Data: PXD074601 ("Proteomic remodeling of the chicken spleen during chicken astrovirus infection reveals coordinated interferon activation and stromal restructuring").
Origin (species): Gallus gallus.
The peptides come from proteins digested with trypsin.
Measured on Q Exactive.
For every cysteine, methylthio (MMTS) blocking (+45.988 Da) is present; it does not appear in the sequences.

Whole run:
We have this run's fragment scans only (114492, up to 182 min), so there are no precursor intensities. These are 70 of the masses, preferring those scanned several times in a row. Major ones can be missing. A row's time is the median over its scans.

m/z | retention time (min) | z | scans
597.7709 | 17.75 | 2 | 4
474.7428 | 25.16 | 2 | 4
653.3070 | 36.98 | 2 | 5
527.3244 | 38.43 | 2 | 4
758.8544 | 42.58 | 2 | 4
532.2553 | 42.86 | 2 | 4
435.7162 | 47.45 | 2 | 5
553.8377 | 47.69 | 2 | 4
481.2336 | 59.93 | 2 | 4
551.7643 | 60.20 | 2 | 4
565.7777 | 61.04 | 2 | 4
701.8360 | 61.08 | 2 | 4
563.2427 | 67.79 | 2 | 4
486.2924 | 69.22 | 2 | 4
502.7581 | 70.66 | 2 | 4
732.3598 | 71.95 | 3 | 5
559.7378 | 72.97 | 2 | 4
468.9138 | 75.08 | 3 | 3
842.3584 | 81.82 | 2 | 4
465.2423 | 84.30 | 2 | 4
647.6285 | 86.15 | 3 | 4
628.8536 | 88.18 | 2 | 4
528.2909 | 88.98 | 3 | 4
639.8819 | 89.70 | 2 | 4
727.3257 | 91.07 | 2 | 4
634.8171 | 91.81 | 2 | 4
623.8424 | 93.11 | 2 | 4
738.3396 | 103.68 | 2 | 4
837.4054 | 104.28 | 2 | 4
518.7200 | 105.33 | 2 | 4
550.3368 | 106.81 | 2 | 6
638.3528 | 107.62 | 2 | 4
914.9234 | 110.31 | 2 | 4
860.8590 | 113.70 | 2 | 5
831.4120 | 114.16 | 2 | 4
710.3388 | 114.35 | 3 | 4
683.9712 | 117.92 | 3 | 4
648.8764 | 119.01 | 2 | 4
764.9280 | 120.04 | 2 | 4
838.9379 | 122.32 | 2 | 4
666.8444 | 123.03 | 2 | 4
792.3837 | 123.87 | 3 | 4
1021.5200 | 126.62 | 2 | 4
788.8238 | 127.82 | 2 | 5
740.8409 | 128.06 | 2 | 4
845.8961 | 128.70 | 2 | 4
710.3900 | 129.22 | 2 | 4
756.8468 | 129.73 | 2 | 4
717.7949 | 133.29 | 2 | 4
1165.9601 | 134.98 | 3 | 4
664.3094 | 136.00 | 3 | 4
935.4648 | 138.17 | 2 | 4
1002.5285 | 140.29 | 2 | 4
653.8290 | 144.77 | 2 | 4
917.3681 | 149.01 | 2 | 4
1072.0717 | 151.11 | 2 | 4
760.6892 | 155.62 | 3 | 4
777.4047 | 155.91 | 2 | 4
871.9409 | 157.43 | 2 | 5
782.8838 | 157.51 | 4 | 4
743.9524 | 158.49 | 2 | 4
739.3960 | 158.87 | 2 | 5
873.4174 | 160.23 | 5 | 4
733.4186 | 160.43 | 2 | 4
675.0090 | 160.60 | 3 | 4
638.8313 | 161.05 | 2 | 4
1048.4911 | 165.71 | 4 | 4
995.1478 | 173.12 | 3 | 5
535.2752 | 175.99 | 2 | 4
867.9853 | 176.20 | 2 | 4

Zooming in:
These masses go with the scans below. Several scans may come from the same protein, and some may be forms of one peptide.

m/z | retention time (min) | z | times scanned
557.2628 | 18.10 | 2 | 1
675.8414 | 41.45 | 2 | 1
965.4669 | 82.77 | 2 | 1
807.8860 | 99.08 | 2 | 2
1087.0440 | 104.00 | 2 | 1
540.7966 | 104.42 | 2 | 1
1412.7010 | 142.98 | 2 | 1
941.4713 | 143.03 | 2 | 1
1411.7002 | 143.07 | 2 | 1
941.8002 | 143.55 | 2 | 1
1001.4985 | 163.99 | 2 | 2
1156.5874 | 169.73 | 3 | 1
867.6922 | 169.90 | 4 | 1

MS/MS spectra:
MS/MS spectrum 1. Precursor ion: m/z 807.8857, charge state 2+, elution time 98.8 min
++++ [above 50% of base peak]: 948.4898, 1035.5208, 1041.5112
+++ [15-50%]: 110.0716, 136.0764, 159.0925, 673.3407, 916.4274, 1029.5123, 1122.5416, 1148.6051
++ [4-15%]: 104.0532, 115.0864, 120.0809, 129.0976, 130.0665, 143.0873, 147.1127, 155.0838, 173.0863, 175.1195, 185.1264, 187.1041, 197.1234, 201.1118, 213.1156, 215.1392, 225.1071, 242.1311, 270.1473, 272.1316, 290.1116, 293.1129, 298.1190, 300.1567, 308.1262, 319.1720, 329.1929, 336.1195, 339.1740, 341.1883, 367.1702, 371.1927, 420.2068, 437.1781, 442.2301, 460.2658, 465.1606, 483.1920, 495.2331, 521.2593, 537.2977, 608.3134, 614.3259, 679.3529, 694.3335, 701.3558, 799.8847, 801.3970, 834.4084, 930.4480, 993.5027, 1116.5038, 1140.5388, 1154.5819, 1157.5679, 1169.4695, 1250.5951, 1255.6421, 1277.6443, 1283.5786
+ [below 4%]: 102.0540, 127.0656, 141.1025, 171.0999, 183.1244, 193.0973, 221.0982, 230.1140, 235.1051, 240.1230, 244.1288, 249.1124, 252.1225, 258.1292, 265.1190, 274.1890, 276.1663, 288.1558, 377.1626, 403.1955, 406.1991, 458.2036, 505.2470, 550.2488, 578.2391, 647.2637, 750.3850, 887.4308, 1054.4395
Assignment: AAEWQLDQPAWSGR, 90%
Peak assignments: 102.0540 immonium E, 115.0864 a2, 159.0925 immonium W, 175.1195 y1, 244.1288 a3, 319.1720 y3, 458.2036 b4, 505.2470 y4, 673.3407 y6, 801.3970 y7, 916.4274 y8, 1029.5123 y9, 1140.5388 y10-NH3, 1157.5679 y10

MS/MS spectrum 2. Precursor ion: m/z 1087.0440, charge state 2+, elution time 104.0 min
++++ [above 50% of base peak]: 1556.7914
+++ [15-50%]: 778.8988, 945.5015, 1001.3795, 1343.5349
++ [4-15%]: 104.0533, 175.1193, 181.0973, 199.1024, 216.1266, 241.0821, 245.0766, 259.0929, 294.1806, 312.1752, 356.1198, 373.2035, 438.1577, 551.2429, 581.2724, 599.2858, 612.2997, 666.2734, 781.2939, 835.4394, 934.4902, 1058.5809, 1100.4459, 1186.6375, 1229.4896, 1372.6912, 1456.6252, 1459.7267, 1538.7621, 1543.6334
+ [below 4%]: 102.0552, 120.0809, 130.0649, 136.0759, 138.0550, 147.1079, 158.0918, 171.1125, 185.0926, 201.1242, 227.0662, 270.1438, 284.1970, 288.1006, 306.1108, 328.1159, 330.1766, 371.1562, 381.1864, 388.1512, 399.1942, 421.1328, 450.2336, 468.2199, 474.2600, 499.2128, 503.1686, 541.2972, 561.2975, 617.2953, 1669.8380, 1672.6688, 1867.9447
Assignment: SSMPTLPSGEQLPSSLSTPTR, 99%
Peak assignments: 102.0552 immonium E, 104.0533 immonium M, 158.0918 y1-NH3, 175.1193 y1, 185.0926 int(PS), 201.1242 int(SL), 288.1006 b3-H2O, 306.1108 b3, 371.1562 int(PSGE), 474.2600 y4, 499.2128 int(PSGEQ), 561.2975 y5, 599.2858 b6-H2O, 612.2997 int(PSGEQL), 617.2953 b6, 778.8988 y15^2, 835.4394 y16^2, 934.4902 y18^2, 945.5015 y9, 1058.5809 y10, 1186.6375 y11, 1372.6912 y13, 1459.7267 y14, 1538.7621 y15-H2O, 1556.7914 y15

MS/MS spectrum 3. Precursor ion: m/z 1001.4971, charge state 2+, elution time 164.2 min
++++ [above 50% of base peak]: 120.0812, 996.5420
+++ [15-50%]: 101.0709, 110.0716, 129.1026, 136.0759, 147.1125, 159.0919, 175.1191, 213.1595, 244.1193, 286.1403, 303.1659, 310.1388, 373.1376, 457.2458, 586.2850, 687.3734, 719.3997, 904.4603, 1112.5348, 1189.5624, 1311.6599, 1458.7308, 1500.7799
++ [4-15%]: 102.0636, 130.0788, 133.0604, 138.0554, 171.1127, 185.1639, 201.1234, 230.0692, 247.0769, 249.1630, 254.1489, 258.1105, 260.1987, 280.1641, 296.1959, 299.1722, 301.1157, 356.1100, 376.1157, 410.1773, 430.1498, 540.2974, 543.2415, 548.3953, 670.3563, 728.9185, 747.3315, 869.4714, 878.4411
Assignment: IGDQEFDSLPSLLEFYK at M+1, 99%
Peak assignments: 101.0709 immonium Q, 120.0812 immonium F, 129.1026 y1-H2O, 136.0759 immonium Y, 147.1125 y1, 171.1127 b2, 286.1403 b3, 301.1157 int(GDQ), 373.1376 int(DQE), 457.2458 y3, 543.2415 b5, 586.2850 y4, 687.3734 int(PSLLEF), 996.5420 y8, 1458.7308 y12

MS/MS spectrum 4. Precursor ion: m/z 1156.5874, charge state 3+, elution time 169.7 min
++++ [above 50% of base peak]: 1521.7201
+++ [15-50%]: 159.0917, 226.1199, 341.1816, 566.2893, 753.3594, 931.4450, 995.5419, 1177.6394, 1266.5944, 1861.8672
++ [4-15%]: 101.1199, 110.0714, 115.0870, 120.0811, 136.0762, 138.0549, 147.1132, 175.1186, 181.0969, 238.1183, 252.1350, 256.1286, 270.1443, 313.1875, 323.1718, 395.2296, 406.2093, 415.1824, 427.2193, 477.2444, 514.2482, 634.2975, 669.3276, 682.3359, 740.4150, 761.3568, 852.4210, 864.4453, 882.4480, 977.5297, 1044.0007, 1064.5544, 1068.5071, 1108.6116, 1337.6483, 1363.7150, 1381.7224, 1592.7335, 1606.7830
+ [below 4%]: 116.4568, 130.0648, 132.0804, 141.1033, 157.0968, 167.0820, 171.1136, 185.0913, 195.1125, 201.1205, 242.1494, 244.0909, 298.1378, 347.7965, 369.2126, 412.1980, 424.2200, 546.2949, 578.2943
Assignment: LPGTPITDSLLSWPQPTAAPSAPTTDVWGDFTK, 90%
Peak assignments: 120.0811 immonium F, 147.1132 y1, 157.0968 int(PS-CO), 159.0917 immonium W, 167.0820 int(PS-H2O), 185.0913 int(PS), 201.1205 int(SL), 226.1199 int(PQ), 238.1183 int(PGT-H2O), 252.1350 int(PTA-H2O), 256.1286 int(PGT), 270.1443 int(PTA), 323.1718 int(PQP), 341.1816 int(PTAA), 369.2126 b4, 395.2296 y3, 412.1980 int(WPQ), 415.1824 int(PTTD), 424.2200 int(PQPT), 427.2193 int(PITD), 514.2482 int(PITDS), 566.2893 int(PQPTAA), 669.3276 y12^2, 753.3594 y6, 761.3568 y14^2, 852.4210 y7, 864.4453 b9-H2O, 882.4480 b9, 931.4450 y18^2, 977.5297 b10-H2O, 995.5419 b10, 1044.0007 y20^2, 1068.5071 y9, 1108.6116 b11, 1177.6394 b12-H2O, 1266.5944 y11, 1337.6483 y12, 1363.7150 b13-H2O, 1381.7224 b13, 1521.7201 y14, 1592.7335 y15, 1861.8672 y18

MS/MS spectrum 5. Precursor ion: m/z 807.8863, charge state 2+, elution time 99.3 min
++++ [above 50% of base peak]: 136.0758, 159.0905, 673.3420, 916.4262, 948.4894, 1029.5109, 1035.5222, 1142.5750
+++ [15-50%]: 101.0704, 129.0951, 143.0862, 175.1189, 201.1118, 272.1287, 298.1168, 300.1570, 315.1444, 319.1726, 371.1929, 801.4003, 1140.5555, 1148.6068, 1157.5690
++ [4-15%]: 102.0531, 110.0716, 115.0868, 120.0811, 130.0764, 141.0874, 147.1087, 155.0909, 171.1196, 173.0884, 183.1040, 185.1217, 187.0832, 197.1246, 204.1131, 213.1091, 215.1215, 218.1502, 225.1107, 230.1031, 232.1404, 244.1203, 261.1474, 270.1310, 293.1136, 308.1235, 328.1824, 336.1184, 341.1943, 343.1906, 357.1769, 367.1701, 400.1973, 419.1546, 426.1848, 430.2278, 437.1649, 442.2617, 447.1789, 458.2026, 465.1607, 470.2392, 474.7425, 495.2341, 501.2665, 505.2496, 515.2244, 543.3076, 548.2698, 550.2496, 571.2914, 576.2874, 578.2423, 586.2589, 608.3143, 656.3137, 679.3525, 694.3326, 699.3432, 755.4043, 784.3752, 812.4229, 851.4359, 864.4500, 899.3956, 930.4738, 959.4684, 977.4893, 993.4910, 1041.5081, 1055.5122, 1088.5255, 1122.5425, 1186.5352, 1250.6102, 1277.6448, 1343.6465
The same precursor as scan 1. Shared peaks include that scan's y1, y3, y4, y6, y7, y8, y9 and y10.
Assignment: AAEWQLDQPAWSGR, 99%
Peak assignments: 101.0704 immonium Q, 115.0868 a2, 159.0905 immonium W, 175.1189 y1, 232.1404 y2, 319.1726 y3, 357.1769 int(QLD), 458.2026 b4, 505.2496 y4, 515.2244 int(AEWQ), 576.2874 y5, 586.2589 b5, 656.3137 y6-NH3, 673.3420 y6, 699.3432 b6, 784.3752 y7-NH3, 801.4003 y7, 899.3956 y8-NH3, 916.4262 y8, 1029.5109 y9, 1157.5690 y10, 1343.6465 y11

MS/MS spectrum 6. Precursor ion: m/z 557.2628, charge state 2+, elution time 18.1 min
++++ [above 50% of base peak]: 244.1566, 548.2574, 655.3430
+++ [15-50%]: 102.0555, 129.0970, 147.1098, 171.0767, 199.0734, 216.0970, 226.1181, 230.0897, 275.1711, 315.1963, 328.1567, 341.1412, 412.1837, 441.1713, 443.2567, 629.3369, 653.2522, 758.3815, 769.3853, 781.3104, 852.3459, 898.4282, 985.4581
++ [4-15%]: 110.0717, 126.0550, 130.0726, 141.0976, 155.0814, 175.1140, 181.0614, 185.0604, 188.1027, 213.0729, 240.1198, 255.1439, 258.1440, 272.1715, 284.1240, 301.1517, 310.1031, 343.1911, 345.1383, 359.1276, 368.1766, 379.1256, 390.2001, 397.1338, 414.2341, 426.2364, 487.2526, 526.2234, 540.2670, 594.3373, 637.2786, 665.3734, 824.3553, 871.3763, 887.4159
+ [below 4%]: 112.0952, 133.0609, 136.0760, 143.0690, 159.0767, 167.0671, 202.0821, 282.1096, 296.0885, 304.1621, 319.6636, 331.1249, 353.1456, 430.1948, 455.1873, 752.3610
Assignment: QSENPDQAPK, 99%
Peak assignments: 102.0555 immonium E, 188.1027 a2, 199.0734 b2-NH3, 216.0970 b2, 319.6636 y6-NH3^2, 331.1249 int(SEN), 345.1383 b3, 412.1837 int(PDQA), 426.2364 y4-NH3, 441.1713 b4-H2O, 443.2567 y4, 455.1873 int(NPDQ), 540.2670 y5-H2O, 548.2574 precursor-H2O^2, 653.2522 b6-H2O, 655.3430 y6, 752.3610 y7-NH3, 769.3853 y7, 781.3104 b7-H2O, 852.3459 b8-H2O, 898.4282 y8, 985.4581 y9

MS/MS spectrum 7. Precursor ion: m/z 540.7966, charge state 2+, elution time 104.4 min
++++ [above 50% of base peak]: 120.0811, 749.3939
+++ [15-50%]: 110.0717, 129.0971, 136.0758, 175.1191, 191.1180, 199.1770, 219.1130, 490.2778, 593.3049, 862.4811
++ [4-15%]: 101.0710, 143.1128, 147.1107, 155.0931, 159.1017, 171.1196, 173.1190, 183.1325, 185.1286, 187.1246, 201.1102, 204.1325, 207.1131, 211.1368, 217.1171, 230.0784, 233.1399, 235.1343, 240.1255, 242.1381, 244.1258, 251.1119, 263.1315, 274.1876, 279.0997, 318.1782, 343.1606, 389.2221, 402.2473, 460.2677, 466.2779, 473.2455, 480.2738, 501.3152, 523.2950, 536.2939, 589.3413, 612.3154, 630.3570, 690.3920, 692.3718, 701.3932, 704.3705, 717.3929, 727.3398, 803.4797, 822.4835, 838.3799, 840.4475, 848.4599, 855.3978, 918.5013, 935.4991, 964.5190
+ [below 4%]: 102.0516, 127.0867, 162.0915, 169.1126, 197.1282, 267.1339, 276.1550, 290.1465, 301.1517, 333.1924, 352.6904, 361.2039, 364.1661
Assignment: AFIGVGFVDR, 99%
Peak assignments: 120.0811 immonium F, 175.1191 y1, 191.1180 a2, 219.1130 b2, 290.1465 y2, 389.2221 b4, 593.3049 y5, 692.3718 b7, 749.3939 y7, 862.4811 y8

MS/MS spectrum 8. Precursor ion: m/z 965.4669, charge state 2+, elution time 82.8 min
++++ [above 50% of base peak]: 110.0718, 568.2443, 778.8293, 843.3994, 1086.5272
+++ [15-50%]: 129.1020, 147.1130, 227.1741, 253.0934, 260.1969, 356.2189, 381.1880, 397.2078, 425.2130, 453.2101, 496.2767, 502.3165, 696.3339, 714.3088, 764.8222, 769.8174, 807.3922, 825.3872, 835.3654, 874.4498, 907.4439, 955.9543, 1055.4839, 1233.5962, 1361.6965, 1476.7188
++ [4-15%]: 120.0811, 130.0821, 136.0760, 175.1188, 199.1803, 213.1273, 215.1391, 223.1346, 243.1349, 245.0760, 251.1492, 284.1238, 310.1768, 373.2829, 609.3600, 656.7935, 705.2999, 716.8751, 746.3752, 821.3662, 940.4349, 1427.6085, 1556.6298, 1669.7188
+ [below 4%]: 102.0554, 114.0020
Assignment: no reliable match

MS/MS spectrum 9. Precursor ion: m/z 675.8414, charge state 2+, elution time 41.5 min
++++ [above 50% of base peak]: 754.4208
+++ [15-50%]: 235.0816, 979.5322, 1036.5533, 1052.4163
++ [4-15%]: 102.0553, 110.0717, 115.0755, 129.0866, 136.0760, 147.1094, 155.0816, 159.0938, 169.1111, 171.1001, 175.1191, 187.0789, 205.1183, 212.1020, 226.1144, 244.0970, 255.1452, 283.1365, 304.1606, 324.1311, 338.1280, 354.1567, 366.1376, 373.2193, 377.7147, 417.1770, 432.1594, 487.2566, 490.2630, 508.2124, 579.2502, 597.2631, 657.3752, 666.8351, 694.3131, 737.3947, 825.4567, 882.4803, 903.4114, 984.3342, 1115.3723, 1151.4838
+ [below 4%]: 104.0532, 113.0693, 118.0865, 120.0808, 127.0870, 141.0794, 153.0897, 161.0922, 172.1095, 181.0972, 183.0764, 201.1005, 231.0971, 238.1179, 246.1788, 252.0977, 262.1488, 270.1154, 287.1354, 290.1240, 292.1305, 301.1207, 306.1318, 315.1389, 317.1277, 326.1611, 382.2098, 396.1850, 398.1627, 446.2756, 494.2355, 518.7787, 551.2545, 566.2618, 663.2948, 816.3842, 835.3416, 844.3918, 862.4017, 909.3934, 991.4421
Assignment: AGGEGPGAPGLNPTR, 99%
Peak assignments: 102.0553 immonium E, 127.0870 int(GP-CO), 155.0816 int(GP), 175.1191 y1, 212.1020 int(NP), 373.2193 y3, 377.7147 y7^2, 382.2098 int(PGLN), 508.2124 b7-H2O, 518.7787 y11^2, 579.2502 b8-H2O, 597.2631 b8, 666.8351 precursor-H2O^2, 694.3131 b9, 737.3947 y7-NH3, 754.4208 y7, 825.4567 y8, 882.4803 y9, 979.5322 y10, 1036.5533 y11

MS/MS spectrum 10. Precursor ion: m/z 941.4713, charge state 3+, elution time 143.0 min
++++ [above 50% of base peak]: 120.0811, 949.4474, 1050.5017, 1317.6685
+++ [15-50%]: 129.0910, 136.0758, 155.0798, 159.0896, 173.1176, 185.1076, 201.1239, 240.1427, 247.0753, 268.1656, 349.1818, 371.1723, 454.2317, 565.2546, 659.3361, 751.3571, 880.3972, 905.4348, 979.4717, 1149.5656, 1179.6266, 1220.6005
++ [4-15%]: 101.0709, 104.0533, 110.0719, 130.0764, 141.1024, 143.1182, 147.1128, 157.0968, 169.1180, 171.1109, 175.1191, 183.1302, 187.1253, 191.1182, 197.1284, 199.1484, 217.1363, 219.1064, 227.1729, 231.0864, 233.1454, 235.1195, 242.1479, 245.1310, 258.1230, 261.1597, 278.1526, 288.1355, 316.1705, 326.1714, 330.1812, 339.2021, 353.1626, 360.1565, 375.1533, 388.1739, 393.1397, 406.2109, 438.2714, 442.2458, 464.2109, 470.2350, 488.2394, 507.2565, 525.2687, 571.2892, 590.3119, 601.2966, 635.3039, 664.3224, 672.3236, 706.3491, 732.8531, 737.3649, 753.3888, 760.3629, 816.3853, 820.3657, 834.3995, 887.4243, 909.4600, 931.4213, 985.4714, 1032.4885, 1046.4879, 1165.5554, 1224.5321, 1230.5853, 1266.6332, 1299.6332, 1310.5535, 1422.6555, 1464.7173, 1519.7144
Assignment: TSGELFAQAPVEQFPGIAVESVTDSSR, 90%
Peak assignments: 101.0709 immonium Q, 120.0811 immonium F, 143.1182 int(GI-CO), 155.0798 int(PG), 171.1109 int(GI), 175.1191 y1, 197.1284 int(PV), 201.1239 int(VT), 242.1479 int(GIA), 261.1597 int(LF), 268.1656 int(APV), 326.1714 int(PVE), 339.2021 int(PGIA), 349.1818 y3, 375.1533 b4, 438.2714 int(PGIAV), 454.2317 int(PVEQ), 464.2109 y4, 488.2394 b5, 565.2546 y5, 601.2966 int(PVEQF), 635.3039 b6, 659.3361 y13^2, 664.3224 y6, 706.3491 b7, 751.3571 y7, 816.3853 b8-H2O, 834.3995 b8, 880.3972 y8, 887.4243 b9-H2O, 905.4348 b9, 979.4717 y9, 985.4714 b10-NH3, 1032.4885 y10-H2O, 1050.5017 y10, 1220.6005 y12, 1230.5853 b12, 1299.6332 y13-H2O, 1317.6685 y13, 1464.7173 y14
Further peaks fit a co-eluting peptide: MDLPSWVTPDVMTQMK (2+), giving 147.1128 y1, 247.0753 b2, 278.1526 y2, 360.1565 b3, 406.2109 y3, 507.2565 y4, 737.3649 y6, 949.4474 y8, 1149.5656 y10

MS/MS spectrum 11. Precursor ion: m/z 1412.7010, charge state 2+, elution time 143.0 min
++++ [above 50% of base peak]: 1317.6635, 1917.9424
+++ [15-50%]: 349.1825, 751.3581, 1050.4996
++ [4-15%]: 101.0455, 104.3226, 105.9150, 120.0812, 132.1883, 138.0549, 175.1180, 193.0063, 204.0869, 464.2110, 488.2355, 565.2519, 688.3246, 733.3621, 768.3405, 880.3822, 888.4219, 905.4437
Assignment: TSGELFAQAPVEQFPGIAVESVTDSSR at M+2, 90%
Peak assignments: 120.0812 immonium F, 175.1180 y1, 349.1825 y3, 464.2110 y4, 488.2355 b5, 565.2519 y5, 688.3246 b7-H2O, 733.3621 y7-H2O, 751.3581 y7, 888.4219 b9-NH3, 905.4437 b9, 1050.4996 y10, 1317.6635 y13, 1917.9424 y18

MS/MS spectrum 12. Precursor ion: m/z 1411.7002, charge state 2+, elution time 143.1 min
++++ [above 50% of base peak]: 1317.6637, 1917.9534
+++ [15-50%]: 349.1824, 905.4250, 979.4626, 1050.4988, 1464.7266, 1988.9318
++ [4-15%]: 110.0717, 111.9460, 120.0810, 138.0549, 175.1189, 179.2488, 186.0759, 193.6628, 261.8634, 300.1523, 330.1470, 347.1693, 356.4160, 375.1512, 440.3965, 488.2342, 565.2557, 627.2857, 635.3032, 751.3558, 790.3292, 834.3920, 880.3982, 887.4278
The same neutral mass as scan 10, at another charge and at about the same time. Shared peaks include that scan's y3, y5, y7, y8, y9, y10, y13 and y14.
Assignment: TSGELFAQAPVEQFPGIAVESVTDSSR, 99%
Peak assignments: 120.0810 immonium F, 175.1189 y1, 300.1523 int(GEL), 347.1693 int(FAQ), 349.1824 y3, 375.1512 b4, 488.2342 b5, 565.2557 y5, 635.3032 b6, 751.3558 y7, 834.3920 b8, 880.3982 y8, 887.4278 b9-H2O, 905.4250 b9, 979.4626 y9, 1050.4988 y10, 1317.6637 y13, 1464.7266 y14, 1917.9534 y18

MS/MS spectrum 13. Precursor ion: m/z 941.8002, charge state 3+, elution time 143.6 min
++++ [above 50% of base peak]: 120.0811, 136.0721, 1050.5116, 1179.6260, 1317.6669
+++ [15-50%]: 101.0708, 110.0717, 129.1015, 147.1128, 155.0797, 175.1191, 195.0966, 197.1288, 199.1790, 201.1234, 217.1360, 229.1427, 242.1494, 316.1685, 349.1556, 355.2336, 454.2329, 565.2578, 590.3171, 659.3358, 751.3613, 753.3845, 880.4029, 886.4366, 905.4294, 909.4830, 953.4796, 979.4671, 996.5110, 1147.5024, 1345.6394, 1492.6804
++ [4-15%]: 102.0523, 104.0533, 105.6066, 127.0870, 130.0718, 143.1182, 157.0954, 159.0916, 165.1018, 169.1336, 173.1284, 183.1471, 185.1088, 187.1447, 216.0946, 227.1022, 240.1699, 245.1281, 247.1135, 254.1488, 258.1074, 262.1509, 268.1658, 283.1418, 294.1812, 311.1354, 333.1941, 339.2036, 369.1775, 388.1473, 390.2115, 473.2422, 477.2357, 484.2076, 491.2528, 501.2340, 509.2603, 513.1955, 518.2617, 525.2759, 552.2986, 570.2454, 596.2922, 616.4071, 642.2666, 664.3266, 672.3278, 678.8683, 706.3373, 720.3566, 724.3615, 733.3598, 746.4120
Assignment: TSGELFAQAPVEQFPGIAVESVTDSSR at M+1, 90%
Peak assignments: 101.0708 immonium Q, 120.0811 immonium F, 175.1191 y1, 242.1494 int(GIA), 245.1281 y2-NH3, 262.1509 y2, 268.1658 int(APV), 339.2036 int(PGIA), 454.2329 int(PVEQ), 565.2578 y5, 659.3358 y13^2, 664.3266 y6, 706.3373 b7, 724.3615 y14-NH3^2, 751.3613 y7, 880.4029 y8, 905.4294 b9, 979.4671 y9, 1050.5116 y10, 1317.6669 y13

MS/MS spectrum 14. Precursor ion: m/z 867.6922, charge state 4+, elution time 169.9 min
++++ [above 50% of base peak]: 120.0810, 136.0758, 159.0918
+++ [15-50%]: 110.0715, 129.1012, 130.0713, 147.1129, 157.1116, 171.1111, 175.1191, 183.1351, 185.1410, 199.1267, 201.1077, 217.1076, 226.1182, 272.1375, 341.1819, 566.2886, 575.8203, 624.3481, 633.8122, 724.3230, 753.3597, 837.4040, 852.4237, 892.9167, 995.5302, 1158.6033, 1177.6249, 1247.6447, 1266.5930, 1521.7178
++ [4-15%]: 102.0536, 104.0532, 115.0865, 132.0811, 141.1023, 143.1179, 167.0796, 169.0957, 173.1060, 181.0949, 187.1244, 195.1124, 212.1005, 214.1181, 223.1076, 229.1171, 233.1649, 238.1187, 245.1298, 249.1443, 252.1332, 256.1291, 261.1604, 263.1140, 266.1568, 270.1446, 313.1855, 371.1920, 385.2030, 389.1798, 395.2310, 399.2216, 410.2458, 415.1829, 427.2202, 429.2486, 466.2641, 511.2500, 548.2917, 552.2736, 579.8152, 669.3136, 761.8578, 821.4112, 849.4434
Same neutral mass as scan 4, in a different charge state and at about the same time. Recurring here: that scan's b10, y1, y3, y6, y7, y11, y12^2 and y14.
Assignment: LPGTPITDSLLSWPQPTAAPSAPTTDVWGDFTK, 90%
Peak assignments: 120.0810 immonium F, 129.1012 y1-H2O, 147.1129 y1, 159.0918 immonium W, 238.1187 int(PGT-H2O), 252.1332 int(PTA-H2O), 256.1291 int(PGT), 270.1446 int(PTA), 341.1819 int(PTAA), 371.1920 int(APTT), 395.2310 y3, 415.1829 int(PTTD), 427.2202 int(PITD), 466.2641 b5, 566.2886 int(PQPTAA), 633.8122 y11^2, 669.3136 y12^2, 753.3597 y6, 852.4237 y7, 995.5302 b10, 1177.6249 b12-H2O, 1266.5930 y11, 1521.7178 y14

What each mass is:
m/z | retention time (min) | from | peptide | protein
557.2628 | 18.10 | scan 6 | QSENPDQAPK | NECAP2
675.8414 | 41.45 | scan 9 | AGGEGPGAPGLNPTR | CRK
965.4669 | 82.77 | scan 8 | not assigned | -
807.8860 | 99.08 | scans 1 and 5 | AAEWQLDQPAWSGR | NECAP2
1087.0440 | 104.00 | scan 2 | SSMPTLPSGEQLPSSLSTPTR | NECAP2
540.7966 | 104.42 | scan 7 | AFIGVGFVDR | NECAP2
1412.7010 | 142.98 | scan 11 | TSGELFAQAPVEQFPGIAVESVTDSSR at M+2 | NECAP2
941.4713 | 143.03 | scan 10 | TSGELFAQAPVEQFPGIAVESVTDSSR | NECAP2
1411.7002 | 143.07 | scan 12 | TSGELFAQAPVEQFPGIAVESVTDSSR | NECAP2
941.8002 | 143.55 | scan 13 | TSGELFAQAPVEQFPGIAVESVTDSSR at M+1 | NECAP2
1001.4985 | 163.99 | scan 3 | IGDQEFDSLPSLLEFYK at M+1 | CRK
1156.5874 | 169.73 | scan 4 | LPGTPITDSLLSWPQPTAAPSAPTTDVWGDFTK | NECAP2
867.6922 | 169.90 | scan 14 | LPGTPITDSLLSWPQPTAAPSAPTTDVWGDFTK | NECAP2

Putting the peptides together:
- Scans 1, 2, 4, 5, 6, 7, 10, 11, 12, 13 and 14: 6 peptides of NECAP endocytosis associated 2 (NECAP2, A0A8V0ZDW5). These scans cover residues 31-44, 62-88, 102-111, 137-146 and 195-248 of its 321 residues.
- Scans 3 and 9: 2 peptides of Adapter molecule crk (CRK, Q04929). These scans cover residues 73-87 and 90-106 of its 305 residues.